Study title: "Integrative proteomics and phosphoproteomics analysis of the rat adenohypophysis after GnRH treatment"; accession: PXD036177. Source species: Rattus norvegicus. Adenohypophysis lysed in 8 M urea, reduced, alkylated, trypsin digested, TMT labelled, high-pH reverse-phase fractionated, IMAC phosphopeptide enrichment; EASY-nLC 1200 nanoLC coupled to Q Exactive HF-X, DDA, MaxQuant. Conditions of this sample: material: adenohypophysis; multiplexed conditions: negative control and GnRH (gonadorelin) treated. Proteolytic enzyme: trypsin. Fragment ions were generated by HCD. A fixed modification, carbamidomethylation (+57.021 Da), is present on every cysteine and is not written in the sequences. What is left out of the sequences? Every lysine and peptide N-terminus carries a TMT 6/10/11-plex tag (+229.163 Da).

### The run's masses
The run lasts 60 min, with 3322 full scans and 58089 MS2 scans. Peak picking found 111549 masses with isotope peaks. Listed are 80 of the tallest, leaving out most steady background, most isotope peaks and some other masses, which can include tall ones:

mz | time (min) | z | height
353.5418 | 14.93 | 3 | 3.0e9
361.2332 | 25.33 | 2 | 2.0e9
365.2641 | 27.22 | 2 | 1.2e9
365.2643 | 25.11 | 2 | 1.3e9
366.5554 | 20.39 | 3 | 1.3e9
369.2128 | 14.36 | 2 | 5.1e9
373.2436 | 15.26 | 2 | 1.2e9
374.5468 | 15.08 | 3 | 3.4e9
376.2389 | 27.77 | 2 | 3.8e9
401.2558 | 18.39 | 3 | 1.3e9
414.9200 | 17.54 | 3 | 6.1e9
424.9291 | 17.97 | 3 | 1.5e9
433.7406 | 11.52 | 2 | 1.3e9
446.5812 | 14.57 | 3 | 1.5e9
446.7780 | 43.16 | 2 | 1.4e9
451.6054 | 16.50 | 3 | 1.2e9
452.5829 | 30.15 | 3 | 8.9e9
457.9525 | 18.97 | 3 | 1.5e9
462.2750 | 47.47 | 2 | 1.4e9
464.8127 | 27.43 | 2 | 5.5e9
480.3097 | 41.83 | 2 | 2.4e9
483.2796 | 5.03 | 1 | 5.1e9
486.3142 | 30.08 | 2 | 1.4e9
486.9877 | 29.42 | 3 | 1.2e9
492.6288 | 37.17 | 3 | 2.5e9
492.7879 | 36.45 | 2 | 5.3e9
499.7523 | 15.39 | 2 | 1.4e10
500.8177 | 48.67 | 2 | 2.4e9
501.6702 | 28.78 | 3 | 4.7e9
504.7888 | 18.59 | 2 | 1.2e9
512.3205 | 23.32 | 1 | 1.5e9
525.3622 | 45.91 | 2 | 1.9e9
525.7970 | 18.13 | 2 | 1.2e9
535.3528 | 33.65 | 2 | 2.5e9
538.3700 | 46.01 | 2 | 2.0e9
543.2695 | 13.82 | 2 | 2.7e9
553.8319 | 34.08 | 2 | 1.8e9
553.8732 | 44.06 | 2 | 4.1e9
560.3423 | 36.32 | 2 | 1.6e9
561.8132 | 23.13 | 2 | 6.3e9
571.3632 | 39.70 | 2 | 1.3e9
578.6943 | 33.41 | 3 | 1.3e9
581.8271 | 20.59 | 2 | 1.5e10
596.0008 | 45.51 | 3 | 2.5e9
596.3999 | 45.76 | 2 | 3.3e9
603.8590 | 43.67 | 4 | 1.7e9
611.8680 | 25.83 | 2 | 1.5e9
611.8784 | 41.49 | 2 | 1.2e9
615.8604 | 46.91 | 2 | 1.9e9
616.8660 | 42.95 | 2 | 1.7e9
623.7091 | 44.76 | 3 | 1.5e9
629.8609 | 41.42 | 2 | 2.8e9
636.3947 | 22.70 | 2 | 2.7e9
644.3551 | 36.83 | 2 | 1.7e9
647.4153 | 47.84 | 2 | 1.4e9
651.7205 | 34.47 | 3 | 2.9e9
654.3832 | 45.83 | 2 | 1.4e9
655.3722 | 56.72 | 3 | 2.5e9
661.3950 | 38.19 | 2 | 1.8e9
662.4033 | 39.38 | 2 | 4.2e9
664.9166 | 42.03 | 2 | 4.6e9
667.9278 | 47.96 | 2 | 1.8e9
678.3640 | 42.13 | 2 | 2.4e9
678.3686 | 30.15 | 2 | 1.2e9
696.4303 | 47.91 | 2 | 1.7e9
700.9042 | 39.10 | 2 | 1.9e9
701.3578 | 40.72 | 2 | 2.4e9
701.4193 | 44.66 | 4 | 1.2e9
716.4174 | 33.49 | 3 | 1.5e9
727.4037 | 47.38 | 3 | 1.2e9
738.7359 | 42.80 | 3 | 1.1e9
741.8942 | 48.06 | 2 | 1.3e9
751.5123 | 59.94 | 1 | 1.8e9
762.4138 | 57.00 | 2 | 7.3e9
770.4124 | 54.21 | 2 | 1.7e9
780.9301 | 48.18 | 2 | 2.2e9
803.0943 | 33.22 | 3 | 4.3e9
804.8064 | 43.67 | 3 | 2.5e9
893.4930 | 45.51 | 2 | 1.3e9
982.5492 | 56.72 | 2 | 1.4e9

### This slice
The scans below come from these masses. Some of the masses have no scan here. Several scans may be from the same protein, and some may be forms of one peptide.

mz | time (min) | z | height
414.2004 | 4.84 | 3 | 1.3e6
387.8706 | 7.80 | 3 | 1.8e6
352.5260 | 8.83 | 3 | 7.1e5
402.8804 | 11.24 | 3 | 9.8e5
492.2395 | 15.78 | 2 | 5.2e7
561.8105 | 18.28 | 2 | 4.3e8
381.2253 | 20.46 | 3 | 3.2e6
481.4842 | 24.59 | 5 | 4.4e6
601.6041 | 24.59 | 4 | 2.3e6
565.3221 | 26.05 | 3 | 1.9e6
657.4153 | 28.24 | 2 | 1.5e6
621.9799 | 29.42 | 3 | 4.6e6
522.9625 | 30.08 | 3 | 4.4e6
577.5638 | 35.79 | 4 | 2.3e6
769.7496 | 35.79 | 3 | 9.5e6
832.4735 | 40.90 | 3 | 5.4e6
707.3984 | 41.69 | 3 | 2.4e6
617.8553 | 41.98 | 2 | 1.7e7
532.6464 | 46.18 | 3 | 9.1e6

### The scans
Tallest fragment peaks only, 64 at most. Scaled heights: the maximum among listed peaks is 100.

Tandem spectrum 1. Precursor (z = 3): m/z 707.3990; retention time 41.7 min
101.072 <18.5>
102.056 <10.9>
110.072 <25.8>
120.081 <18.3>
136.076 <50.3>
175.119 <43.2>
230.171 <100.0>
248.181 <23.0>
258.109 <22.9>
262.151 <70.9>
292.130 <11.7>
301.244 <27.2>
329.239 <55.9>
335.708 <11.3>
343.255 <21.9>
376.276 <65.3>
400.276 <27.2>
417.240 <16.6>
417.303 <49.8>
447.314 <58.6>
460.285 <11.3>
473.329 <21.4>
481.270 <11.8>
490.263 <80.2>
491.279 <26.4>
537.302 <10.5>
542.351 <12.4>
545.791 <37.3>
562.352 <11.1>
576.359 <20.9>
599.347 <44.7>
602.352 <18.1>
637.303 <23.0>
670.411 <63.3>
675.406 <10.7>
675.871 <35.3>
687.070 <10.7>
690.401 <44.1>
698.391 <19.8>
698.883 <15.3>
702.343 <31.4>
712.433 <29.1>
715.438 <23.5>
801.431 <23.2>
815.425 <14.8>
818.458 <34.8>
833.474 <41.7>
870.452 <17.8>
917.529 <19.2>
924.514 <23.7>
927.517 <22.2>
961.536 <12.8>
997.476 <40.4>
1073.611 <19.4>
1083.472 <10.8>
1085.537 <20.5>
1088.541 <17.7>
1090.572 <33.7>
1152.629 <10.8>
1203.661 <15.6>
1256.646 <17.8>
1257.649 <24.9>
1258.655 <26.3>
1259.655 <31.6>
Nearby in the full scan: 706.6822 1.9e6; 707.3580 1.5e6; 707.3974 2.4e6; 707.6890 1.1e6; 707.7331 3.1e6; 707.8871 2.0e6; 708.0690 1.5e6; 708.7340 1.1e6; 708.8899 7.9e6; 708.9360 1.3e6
Best candidate: VVNQYQELVQNEAK [99%]
Identified fragments: 101.072 [imm(Q)] | 102.056 [imm(E)] | 136.076 [imm(Y)] | 230.171 [cleaved tag] | 301.244 [a1] | 329.239 [b1] | 376.276 [y1] | 447.314 [y2] | 542.351 [b3] | 576.359 [y3] | 670.411 [b4] | 690.401 [y4] | 801.431 [y5-NH3] | 818.458 [y5] | 833.474 [b5] | 917.529 [y6] | 961.536 [b6] | 1090.572 [b7] | 1203.661 [b8]

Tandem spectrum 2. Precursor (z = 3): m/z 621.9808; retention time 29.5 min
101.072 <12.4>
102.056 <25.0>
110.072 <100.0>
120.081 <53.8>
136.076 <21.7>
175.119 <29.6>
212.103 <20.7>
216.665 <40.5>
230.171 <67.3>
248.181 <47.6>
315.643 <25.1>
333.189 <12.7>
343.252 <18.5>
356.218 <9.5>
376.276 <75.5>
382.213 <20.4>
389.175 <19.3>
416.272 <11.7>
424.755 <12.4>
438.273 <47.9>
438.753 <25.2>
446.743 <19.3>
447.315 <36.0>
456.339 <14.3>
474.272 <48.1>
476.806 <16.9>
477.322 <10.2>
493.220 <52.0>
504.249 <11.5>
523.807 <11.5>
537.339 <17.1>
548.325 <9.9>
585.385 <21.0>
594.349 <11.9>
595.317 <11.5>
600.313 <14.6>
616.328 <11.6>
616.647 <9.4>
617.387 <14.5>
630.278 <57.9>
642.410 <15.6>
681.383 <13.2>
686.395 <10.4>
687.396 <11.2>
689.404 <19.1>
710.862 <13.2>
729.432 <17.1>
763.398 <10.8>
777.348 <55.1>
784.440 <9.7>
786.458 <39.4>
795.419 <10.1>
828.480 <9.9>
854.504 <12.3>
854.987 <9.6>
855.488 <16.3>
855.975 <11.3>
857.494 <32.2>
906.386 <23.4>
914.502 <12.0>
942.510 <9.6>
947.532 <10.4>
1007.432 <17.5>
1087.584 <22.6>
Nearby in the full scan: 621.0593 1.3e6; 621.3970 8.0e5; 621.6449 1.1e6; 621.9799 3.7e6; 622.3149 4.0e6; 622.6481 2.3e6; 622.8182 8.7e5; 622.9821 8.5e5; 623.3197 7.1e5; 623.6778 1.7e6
Best candidate: ILEGSGATEFHCSAR [99%]
Identified fragments: 102.056 [imm(E)] | 110.072 [imm(H)] | 120.081 [imm(F)] | 175.119 [y1] | 230.171 [cleaved tag] | 315.643 [y5++] | 333.189 [y3] | 343.252 [b1] | 389.175 [y6++] | 456.339 [b2] | 493.220 [y4] | 585.385 [b3] | 630.278 [y5] | 642.410 [b4] | 729.432 [b5] | 777.348 [y6] | 786.458 [b6] | 857.494 [b7] | 906.386 [y7] | 1007.432 [y8] | 1087.584 [b9]

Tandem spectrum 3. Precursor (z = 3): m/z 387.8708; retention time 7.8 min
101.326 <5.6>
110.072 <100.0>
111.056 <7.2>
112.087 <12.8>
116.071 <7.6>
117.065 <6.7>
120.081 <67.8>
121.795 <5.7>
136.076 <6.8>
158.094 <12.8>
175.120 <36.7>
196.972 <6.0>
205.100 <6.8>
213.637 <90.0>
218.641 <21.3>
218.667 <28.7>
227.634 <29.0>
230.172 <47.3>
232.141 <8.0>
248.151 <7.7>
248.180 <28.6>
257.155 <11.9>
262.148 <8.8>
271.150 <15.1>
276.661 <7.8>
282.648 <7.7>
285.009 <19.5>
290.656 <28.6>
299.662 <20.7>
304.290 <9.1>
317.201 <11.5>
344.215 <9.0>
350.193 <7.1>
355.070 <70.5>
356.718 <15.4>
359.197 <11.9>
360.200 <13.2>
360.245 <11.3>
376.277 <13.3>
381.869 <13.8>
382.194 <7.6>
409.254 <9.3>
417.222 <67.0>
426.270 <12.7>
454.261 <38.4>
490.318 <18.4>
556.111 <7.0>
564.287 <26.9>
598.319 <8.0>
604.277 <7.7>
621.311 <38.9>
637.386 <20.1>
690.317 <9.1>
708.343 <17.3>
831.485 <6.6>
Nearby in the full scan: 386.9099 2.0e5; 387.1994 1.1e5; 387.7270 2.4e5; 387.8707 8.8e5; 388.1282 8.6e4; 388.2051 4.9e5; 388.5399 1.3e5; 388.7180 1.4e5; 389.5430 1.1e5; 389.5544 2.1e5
Best candidate: SHSGFGQGR [99%]
Identified fragments: 110.072 [imm(H)] | 112.087 [imm(R-NH3)] | 120.081 [imm(F)] | 158.094 [y1-NH3] | 175.120 [y1] | 227.634 [b2++] | 230.172 [cleaved tag] | 232.141 [y2] | 262.148 [b3-H2O++] | 271.150 [b3++] | 282.648 [y5++] | 290.656 [b4-H2O++] | 299.662 [b4++] | 317.201 [b1] | 360.200 [y3] | 381.869 [precursor-H2O+++] | 382.194 [precursor-NH3+++] | 417.222 [y4] | 426.270 [a2] | 454.261 [b2] | 564.287 [y5] | 598.319 [b4] | 604.277 [y6-NH3] | 621.311 [y6] | 708.343 [y7]

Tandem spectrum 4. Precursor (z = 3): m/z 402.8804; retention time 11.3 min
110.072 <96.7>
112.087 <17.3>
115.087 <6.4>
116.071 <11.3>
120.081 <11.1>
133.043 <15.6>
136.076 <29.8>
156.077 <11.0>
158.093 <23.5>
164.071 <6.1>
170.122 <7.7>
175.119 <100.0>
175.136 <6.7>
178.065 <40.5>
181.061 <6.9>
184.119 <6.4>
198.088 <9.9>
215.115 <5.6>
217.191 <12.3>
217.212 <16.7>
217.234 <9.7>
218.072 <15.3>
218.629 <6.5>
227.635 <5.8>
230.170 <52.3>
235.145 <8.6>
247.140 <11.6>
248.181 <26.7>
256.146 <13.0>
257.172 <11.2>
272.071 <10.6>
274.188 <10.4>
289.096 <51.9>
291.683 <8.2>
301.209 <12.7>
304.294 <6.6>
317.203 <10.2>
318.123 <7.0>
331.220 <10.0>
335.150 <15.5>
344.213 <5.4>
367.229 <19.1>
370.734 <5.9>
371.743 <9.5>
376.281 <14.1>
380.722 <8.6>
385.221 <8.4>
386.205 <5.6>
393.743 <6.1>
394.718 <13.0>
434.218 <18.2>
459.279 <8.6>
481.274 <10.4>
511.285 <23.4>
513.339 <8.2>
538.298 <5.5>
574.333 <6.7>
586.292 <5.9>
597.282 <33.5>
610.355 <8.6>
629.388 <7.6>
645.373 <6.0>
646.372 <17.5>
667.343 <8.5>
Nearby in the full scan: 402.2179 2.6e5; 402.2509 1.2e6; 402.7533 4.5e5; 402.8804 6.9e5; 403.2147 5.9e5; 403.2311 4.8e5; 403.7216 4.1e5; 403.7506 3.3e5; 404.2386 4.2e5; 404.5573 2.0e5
Best candidate: HSGVYVCR [99%]
Identified fragments: 110.072 [imm(H)] | 112.087 [imm(R-NH3)] | 133.043 [imm(C(cam))] | 136.076 [imm(Y)] | 158.093 [y1-NH3] | 175.119 [y1] | 184.119 [b1++] | 218.629 [b2-H2O++] | 227.635 [b2++] | 230.170 [cleaved tag] | 247.140 [b3-H2O++] | 256.146 [b3++] | 318.123 [y2-NH3] | 335.150 [y2] | 367.229 [b1] | 434.218 [y3] | 511.285 [b3] | 597.282 [y4] | 610.355 [b4]

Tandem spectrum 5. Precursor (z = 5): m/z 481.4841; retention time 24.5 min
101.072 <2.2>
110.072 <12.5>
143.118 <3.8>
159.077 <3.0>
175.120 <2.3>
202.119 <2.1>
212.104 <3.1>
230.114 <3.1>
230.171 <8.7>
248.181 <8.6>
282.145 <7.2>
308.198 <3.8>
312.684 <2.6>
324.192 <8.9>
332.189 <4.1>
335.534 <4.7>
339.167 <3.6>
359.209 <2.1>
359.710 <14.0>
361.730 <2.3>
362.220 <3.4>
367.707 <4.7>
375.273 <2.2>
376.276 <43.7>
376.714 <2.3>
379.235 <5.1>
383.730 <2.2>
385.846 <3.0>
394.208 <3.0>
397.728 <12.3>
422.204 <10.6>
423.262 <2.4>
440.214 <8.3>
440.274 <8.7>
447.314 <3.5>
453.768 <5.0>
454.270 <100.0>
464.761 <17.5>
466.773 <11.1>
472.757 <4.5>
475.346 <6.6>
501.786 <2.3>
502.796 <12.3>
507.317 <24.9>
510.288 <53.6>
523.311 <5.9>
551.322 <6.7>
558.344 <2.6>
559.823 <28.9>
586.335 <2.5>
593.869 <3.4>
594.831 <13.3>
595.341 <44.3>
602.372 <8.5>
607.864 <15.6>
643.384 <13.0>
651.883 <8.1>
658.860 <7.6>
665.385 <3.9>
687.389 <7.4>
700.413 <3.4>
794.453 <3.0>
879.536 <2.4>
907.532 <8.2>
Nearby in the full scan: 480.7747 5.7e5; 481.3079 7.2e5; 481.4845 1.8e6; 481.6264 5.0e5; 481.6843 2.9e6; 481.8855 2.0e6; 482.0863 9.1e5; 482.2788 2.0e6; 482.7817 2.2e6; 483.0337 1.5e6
Best candidate: RHEAAIPPLAVSSSRPEK [99%]
Identified fragments: 110.072 [imm(H)] | 230.171 [cleaved tag] | 308.198 [internal IPP] | 335.534 [b7+++] | 376.276 [y1] | 379.235 [internal AIPP] | 397.728 [b5++] | 454.270 [b6++] | 466.773 [y6++] | 502.796 [b7++] | 510.288 [y7++] | 551.322 [b8++] | 559.823 [y8++] | 586.335 [y9-H2O++] | 595.341 [y9++] | 602.372 [y3] | 607.864 [b9++] | 643.384 [b10++] | 651.883 [y10++] | 700.413 [y11++] | 794.453 [b5] | 879.536 [a6] | 907.532 [b6]

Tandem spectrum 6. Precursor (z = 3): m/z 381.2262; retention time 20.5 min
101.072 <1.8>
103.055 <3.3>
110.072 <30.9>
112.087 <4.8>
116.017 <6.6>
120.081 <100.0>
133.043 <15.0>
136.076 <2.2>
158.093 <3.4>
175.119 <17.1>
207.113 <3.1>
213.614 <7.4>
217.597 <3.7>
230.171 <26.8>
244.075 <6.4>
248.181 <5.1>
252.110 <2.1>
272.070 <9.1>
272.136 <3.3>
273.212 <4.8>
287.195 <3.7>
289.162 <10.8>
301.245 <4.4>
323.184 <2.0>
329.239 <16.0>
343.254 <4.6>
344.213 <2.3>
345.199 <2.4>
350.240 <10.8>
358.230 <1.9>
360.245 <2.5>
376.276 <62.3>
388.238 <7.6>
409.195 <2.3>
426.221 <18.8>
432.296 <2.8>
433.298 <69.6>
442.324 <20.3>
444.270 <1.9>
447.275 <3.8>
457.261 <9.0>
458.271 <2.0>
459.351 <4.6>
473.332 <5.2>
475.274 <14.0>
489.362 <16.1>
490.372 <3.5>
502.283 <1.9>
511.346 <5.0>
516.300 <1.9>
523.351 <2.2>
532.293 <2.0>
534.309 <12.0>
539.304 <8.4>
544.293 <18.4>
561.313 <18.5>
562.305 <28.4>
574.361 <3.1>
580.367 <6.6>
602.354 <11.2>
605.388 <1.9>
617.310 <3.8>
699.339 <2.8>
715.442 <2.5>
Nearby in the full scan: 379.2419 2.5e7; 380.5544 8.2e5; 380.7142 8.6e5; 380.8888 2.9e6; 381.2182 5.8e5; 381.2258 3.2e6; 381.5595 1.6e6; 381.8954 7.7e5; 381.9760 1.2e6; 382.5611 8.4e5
Best candidate: VLCLHNR with an M+1 precursor [90%]
Identified fragments: 110.072 [imm(H)] | 112.087 [imm(R-NH3)] | 133.043 [imm(C(cam))] | 158.093 [y1-NH3] | 175.119 [y1] | 213.614 [y3++] | 230.171 [cleaved tag] | 272.136 [y2-NH3] | 289.162 [y2] | 301.245 [a1] | 329.239 [b1] | 409.195 [y3-NH3] | 426.221 [y3] | 442.324 [b2] | 539.304 [y4] | 574.361 [a3] | 602.354 [b3] | 699.339 [y5] | 715.442 [b4]

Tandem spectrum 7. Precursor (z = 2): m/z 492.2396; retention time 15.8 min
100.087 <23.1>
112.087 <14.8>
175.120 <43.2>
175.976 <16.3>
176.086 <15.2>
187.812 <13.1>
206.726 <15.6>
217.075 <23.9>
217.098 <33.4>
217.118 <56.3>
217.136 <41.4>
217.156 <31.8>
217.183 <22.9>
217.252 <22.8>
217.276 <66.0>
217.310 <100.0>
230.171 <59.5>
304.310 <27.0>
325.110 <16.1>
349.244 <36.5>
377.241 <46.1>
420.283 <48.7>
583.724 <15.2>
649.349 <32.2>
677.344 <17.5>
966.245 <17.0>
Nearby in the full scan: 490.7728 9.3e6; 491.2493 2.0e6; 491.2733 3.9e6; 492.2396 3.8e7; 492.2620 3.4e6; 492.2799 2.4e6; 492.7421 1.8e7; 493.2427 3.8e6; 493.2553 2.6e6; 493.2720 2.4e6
Best candidate: unassigned

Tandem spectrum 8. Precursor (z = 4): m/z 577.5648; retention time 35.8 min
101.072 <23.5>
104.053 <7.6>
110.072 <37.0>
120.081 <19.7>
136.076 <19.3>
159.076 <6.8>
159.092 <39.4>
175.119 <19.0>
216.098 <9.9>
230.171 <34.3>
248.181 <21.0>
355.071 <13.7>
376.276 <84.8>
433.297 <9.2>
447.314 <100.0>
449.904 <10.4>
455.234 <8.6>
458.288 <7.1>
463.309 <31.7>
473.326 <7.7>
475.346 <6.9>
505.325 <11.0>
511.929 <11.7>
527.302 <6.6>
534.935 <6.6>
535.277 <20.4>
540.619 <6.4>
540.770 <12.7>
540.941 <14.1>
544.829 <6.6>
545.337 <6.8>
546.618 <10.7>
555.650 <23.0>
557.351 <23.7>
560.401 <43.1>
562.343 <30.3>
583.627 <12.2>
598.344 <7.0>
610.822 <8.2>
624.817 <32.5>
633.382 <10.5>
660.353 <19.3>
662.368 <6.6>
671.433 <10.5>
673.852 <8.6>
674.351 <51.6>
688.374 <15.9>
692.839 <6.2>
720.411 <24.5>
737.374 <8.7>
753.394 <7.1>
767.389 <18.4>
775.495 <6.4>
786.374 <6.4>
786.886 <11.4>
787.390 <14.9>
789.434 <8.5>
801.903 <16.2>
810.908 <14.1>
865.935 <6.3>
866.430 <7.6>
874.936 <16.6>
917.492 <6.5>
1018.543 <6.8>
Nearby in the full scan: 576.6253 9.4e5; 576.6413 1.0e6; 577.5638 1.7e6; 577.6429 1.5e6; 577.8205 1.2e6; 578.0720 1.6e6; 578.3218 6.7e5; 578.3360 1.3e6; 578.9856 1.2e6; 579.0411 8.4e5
Best candidate: DIVMTQTPSSQAVSAGEK [99%]
Identified fragments: 101.072 [imm(Q)] | 104.053 [imm(M)] | 216.098 [internal SAG] | 230.171 [cleaved tag] | 376.276 [y1] | 458.288 [b2] | 505.325 [y2] | 557.351 [b3] | 562.343 [y3] | 633.382 [y4] | 720.411 [y5] | 789.434 [b5] | 801.903 [y14-NH3++] | 917.492 [b6] | 1018.543 [b7]

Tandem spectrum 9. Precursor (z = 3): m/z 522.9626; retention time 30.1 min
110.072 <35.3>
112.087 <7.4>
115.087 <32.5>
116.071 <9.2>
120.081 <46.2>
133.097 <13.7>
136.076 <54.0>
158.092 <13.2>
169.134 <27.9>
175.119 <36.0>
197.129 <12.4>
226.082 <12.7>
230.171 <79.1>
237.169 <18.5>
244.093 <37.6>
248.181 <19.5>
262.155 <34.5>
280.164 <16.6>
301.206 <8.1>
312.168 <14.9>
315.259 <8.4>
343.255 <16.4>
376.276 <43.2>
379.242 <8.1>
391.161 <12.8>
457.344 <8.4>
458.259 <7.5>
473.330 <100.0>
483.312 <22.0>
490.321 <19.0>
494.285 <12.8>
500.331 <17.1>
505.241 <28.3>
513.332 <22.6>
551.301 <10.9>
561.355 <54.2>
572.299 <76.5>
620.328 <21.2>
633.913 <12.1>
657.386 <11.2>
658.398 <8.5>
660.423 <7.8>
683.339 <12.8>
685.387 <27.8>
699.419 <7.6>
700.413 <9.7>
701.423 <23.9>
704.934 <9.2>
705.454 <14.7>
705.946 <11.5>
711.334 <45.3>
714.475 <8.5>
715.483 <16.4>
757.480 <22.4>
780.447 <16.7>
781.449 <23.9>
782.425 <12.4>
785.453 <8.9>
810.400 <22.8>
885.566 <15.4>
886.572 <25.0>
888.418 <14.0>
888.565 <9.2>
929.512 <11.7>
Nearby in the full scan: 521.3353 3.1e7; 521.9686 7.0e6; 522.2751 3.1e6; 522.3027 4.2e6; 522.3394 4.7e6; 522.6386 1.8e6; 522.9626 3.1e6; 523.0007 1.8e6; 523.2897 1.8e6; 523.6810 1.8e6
Best candidate: TYGCVPVANK [99%]
Identified fragments: 136.076 [imm(Y)] | 230.171 [cleaved tag] | 376.276 [y1] | 379.242 [y5++] | 490.321 [y2] | 494.285 [b2] | 551.301 [b3] | 561.355 [y3] | 660.423 [y4] | 683.339 [a4] | 711.334 [b4] | 757.480 [y5] | 810.400 [b5]
Probably mixed in: GGNNLVSGYPK/3 at m/z 521.97, with 458.259 [b3] | 473.330 [y2] | 572.299 [b4] | 685.387 [b5] | 780.447 [y5]

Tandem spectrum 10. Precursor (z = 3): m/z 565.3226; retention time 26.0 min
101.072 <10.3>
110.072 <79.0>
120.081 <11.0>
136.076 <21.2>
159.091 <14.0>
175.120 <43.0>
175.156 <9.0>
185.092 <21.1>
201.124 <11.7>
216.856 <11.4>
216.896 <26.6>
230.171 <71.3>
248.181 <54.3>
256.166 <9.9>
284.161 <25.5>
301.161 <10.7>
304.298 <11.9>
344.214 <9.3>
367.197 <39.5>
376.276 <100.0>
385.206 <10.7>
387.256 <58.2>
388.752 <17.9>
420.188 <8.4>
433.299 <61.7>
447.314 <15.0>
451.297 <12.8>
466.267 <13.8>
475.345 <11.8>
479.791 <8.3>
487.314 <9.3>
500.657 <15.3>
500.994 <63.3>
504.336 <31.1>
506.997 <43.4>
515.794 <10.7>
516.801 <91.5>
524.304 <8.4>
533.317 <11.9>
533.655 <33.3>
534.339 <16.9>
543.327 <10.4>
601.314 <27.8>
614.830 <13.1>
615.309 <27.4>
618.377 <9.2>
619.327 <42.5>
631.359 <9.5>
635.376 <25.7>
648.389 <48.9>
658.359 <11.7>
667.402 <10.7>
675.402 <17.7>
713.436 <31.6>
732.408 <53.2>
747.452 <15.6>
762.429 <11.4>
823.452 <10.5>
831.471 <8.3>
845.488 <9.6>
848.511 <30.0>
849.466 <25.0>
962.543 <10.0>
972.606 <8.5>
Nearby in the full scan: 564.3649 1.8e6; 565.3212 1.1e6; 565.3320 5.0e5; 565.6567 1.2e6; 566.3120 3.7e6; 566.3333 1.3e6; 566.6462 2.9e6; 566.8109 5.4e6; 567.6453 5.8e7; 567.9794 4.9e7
Best candidate: SSQSLLSSGNQK [99%]
Identified fragments: 101.072 [imm(Q)] | 230.171 [cleaved tag] | 376.276 [y1] | 487.314 [y2-NH3] | 504.336 [y2] | 601.314 [b4-H2O] | 618.377 [y3] | 619.327 [b4] | 658.359 [y4-NH3] | 675.402 [y4] | 732.408 [b5] | 762.429 [y5] | 845.488 [b6] | 849.466 [y6] | 962.543 [y7]

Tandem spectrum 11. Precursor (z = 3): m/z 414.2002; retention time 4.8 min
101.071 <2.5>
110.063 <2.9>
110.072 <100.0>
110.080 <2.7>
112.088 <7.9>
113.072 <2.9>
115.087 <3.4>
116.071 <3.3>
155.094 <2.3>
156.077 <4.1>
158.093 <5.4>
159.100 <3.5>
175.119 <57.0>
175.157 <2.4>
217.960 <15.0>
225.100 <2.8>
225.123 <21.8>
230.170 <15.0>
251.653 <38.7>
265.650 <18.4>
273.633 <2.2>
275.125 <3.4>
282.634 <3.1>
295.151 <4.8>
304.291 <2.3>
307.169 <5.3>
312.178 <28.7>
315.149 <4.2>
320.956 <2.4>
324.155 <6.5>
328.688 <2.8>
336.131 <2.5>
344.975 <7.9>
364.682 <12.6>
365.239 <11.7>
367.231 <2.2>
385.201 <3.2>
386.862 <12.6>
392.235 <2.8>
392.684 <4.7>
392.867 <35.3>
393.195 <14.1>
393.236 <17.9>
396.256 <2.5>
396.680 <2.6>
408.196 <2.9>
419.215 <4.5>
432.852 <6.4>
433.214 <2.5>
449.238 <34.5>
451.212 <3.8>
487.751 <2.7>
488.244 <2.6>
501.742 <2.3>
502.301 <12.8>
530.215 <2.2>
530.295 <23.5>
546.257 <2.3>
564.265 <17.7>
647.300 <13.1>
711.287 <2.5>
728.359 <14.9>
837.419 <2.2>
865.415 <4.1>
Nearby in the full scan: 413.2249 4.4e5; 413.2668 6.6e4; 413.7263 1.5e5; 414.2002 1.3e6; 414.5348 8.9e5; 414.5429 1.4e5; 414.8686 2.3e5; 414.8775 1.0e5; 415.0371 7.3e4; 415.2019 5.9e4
Best candidate: YHM[+15.9949]DHHR [99%]
Identified fragments: 110.072 [imm(H)] | 112.088 [imm(R-NH3)] | 158.093 [y1-NH3] | 175.119 [y1] | 225.123 [y3++] | 230.170 [cleaved tag] | 265.650 [b2++] | 273.633 [y4-H2O++] | 275.125 [internal HH] | 282.634 [y4++] | 295.151 [y2-NH3] | 312.178 [y2] | 365.239 [a1] | 392.867 [precursor-CH4SO+++] | 393.236 [b1] | 396.680 [b4++] | 408.196 [precursor-H2O+++] | 449.238 [y3] | 502.301 [a2] | 530.295 [b2] | 546.257 [y4-H2O] | 564.265 [y4] | 647.300 [y5-CH4SO] | 728.359 [b4-CH4SO] | 865.415 [b5-CH4SO]

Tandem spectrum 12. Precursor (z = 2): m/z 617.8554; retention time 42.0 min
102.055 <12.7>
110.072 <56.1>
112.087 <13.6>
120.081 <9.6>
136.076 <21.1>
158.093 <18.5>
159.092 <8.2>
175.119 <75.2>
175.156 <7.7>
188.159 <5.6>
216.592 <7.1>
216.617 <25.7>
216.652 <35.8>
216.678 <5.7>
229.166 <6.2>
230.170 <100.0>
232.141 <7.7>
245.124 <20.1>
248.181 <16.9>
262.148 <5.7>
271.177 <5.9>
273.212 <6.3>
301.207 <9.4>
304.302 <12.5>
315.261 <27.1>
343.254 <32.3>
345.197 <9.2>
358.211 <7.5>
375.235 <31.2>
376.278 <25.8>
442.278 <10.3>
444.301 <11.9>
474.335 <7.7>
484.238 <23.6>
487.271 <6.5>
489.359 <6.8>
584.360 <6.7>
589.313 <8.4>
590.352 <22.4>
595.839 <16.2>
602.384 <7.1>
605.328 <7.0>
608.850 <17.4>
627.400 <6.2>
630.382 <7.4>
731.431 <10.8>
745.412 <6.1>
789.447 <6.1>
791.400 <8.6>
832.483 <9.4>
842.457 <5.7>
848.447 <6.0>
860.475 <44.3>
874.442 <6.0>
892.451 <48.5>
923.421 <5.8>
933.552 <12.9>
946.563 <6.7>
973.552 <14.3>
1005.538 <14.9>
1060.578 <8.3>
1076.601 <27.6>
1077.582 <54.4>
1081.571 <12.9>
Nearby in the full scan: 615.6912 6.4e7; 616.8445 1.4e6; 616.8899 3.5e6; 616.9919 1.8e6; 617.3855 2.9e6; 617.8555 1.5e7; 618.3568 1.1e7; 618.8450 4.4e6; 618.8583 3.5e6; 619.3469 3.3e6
Best candidate: ITWTELSR [99%]
Identified fragments: 102.055 [imm(E)] | 112.087 [imm(R-NH3)] | 158.093 [y1-NH3] | 159.092 [imm(W)] | 175.119 [y1] | 230.170 [cleaved tag] | 245.124 [y2-NH3] | 262.148 [y2] | 315.261 [a1] | 343.254 [b1] | 358.211 [y3-NH3] | 375.235 [y3] | 444.301 [b2] | 602.384 [a3] | 605.328 [y5] | 608.850 [precursor-H2O++] | 630.382 [b3] | 731.431 [b4] | 791.400 [y6] | 842.457 [b5-H2O] | 860.475 [b5] | 874.442 [y7-H2O] | 892.451 [y7] | 973.552 [b6] | 1060.578 [b7]

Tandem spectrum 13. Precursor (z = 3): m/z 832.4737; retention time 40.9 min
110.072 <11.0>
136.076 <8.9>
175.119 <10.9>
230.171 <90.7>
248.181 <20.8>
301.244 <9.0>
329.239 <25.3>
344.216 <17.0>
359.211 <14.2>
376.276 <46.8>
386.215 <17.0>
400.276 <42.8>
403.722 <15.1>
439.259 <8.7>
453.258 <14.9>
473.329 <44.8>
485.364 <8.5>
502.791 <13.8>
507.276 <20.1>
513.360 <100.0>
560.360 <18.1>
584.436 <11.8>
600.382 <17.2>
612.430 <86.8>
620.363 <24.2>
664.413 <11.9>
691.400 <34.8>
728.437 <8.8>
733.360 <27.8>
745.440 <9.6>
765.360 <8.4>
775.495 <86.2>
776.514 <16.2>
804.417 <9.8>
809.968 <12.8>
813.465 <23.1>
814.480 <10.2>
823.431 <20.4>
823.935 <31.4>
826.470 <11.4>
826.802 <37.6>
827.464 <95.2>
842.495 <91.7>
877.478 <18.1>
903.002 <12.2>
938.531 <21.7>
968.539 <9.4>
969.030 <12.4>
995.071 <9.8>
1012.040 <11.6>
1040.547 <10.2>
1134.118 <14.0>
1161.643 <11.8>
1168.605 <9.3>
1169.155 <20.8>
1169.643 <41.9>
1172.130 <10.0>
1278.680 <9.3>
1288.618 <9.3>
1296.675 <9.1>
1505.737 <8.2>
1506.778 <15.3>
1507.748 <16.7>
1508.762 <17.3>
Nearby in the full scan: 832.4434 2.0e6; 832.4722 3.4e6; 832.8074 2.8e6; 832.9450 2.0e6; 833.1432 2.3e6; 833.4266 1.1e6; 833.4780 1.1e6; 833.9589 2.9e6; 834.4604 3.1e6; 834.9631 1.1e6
Best candidate: NYLAWYQQKPGQSPK [99%]
Identified fragments: 136.076 [imm(Y)] | 230.171 [cleaved tag] | 344.216 [b1] | 376.276 [y1] | 473.329 [y2] | 507.276 [b2] | 560.360 [y3] | 600.382 [y7++] | 620.363 [b3] | 664.413 [y8++] | 691.400 [b4] | 728.437 [y9++] | 745.440 [y5] | 809.968 [y10++] | 826.470 [precursor-H2O+++] | 826.802 [precursor-NH3+++] | 827.464 [b9++] | 842.495 [y6] | 877.478 [b5] | 903.002 [y11++] | 938.531 [y12++] | 968.539 [b12++] | 995.071 [y13++] | 1012.040 [b13++] | 1040.547 [b6] | 1168.605 [b7] | 1296.675 [b8]

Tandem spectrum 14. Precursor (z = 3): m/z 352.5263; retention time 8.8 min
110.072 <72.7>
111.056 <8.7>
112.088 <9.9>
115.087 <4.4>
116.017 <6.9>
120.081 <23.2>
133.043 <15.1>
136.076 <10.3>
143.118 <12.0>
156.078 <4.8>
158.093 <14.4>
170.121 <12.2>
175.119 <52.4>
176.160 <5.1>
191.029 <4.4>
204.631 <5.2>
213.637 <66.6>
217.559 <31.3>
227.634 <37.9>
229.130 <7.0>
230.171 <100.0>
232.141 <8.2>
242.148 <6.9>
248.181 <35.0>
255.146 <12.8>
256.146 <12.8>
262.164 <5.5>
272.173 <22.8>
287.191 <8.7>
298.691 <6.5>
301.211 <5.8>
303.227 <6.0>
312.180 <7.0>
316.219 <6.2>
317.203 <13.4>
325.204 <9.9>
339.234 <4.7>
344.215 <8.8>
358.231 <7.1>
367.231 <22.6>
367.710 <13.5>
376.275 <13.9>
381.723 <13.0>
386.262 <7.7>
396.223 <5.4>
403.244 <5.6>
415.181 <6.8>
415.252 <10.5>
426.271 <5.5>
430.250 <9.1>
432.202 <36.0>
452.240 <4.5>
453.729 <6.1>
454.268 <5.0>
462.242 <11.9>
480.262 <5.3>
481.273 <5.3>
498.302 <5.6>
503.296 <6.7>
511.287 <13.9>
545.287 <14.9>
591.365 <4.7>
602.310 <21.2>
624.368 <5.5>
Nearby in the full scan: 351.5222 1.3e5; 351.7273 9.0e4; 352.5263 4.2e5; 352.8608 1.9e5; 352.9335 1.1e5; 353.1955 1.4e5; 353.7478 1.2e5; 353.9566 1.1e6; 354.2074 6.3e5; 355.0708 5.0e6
Best candidate: SHGLCPR [99%]
Identified fragments: 110.072 [imm(H)] | 112.088 [imm(R-NH3)] | 133.043 [imm(C(cam))] | 158.093 [y1-NH3] | 175.119 [y1] | 227.634 [b2++] | 230.171 [cleaved tag] | 255.146 [y2-NH3] | 256.146 [b3++] | 272.173 [y2] | 317.203 [b1] | 415.181 [y3-NH3] | 426.271 [a2] | 432.202 [y3] | 511.287 [b3] | 545.287 [y4] | 602.310 [y5] | 624.368 [b4]

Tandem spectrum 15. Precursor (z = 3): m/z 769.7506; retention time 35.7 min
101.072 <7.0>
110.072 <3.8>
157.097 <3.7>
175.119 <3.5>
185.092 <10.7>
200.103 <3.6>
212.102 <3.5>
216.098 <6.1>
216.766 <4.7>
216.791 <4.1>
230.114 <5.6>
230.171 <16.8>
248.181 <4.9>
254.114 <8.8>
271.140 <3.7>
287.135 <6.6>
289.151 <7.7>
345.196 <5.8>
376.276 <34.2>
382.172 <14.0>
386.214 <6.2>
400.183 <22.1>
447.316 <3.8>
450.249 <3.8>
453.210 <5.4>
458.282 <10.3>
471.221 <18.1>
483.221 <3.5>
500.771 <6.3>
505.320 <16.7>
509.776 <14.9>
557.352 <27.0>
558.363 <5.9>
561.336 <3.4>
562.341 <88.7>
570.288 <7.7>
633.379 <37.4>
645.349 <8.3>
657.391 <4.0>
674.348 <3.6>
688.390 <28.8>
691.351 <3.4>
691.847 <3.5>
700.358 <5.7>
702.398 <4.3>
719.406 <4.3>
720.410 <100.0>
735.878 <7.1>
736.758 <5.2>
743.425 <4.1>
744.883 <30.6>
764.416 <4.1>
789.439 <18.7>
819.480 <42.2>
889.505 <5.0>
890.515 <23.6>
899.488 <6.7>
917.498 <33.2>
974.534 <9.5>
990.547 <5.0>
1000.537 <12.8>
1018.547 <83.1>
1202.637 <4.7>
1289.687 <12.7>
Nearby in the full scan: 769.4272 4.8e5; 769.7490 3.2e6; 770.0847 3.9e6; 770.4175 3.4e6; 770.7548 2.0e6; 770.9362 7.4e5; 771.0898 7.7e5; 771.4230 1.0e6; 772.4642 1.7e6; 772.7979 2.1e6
Same neutral mass as scan 8, at another charge and at about the same time. Shared peaks include scan 8's b5, b6, b7, y1, y2, y3, y4 and y5.
Best candidate: DIVMTQTPSSQAVSAGEK [99%]
Identified fragments: 101.072 [imm(Q)] | 157.097 [internal PS-CO] | 185.092 [internal PS] | 200.103 [internal QA] | 212.102 [internal TQ-H2O] | 216.098 [internal SQ] | 230.114 [internal TQ] | 230.171 [cleaved tag] | 287.135 [internal SQA] | 345.196 [b1] | 376.276 [y1] | 400.183 [internal PSSQ] | 458.282 [b2] | 471.221 [internal PSSQA] | 505.320 [y2] | 557.352 [b3] | 562.341 [y3] | 570.288 [internal PSSQAV] | 633.379 [y4] | 645.349 [y11++] | 688.390 [b4] | 702.398 [y5-H2O] | 720.410 [y5] | 789.439 [b5] | 819.480 [y6] | 889.505 [a6] | 890.515 [y7] | 899.488 [b6-H2O] | 917.498 [b6] | 990.547 [a7] | 1000.537 [b7-H2O] | 1018.547 [b7] | 1202.637 [b9] | 1289.687 [y11]

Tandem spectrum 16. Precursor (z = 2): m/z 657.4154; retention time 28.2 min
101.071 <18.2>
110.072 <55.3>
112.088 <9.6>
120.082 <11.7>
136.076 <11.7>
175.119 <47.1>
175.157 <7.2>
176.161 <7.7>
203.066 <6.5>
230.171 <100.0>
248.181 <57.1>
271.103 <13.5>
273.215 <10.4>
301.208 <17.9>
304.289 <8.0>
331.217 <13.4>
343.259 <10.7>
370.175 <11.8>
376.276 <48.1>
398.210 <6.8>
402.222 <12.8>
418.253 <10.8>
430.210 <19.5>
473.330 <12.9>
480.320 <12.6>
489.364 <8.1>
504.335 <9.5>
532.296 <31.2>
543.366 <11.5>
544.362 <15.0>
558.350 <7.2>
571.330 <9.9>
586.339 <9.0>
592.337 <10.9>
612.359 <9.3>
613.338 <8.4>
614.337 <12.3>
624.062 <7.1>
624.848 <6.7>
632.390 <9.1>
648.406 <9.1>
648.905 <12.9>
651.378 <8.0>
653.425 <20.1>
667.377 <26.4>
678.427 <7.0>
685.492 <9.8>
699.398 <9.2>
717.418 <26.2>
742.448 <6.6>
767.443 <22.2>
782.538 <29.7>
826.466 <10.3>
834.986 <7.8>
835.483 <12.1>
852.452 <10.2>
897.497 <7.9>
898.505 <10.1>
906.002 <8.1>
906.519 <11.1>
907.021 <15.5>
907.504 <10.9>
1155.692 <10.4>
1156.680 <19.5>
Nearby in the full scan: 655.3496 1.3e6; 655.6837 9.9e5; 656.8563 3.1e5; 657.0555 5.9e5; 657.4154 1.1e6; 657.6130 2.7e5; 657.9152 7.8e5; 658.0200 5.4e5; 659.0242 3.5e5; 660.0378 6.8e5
Best candidate: TSNPPVLK [99%]
Identified fragments: 230.171 [cleaved tag] | 331.217 [b1] | 376.276 [y1] | 418.253 [b2] | 489.364 [y2] | 532.296 [b3] | 648.406 [precursor-H2O++] | 648.905 [precursor-NH3++] | 685.492 [y4] | 782.538 [y5]

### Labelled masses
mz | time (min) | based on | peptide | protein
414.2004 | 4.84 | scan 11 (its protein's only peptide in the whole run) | YHM[+15.9949]DHHR | Degs1 (rests on one peptide)
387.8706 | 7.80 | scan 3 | SHSGFGQGR | Fam98a
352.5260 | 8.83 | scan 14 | SHGLCPR | Zfp106
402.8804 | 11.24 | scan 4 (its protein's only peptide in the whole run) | HSGVYVCR | Igdcc4 (rests on one peptide)
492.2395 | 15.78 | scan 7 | unknown | -
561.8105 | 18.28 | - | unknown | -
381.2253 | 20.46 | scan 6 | VLCLHNR with an M+1 precursor | Zfp106
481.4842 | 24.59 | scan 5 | RHEAAIPPLAVSSSRPEK | Zc3h14
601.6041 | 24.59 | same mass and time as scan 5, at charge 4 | RHEAAIPPLAVSSSRPEK | Zc3h14
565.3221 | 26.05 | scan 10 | SSQSLLSSGNQK | a variant or close relative of Igkvl6
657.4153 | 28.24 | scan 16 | TSNPPVLK | Zfp106
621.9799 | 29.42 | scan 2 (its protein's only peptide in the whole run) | ILEGSGATEFHCSAR | Cutc (rests on one peptide)
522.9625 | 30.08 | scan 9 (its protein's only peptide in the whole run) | TYGCVPVANK | Spag7 (rests on one peptide)
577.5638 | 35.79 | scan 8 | DIVMTQTPSSQAVSAGEK | Igkvl6
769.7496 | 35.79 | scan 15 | DIVMTQTPSSQAVSAGEK | Igkvl6
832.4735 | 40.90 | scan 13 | NYLAWYQQKPGQSPK | Igkvl6
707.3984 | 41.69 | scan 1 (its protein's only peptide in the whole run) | VVNQYQELVQNEAK | Supt20h (rests on one peptide)
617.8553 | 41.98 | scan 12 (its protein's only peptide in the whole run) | ITWTELSR | Sdr39u1 (rests on one peptide)
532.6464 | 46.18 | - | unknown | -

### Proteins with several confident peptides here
- Scans 6, 14 and 16: 3 peptides of Zinc finger protein 106 (Zfp106, A0A0G2K2F8). These scans cover residues 415-422, 525-531 and 1624-1630 of its 1889 residues.
- Scans 8, 10, 13 and 15: 3 peptides of Ig-like domain-containing protein (Igkvl6, F1M1R0) or of its close relatives.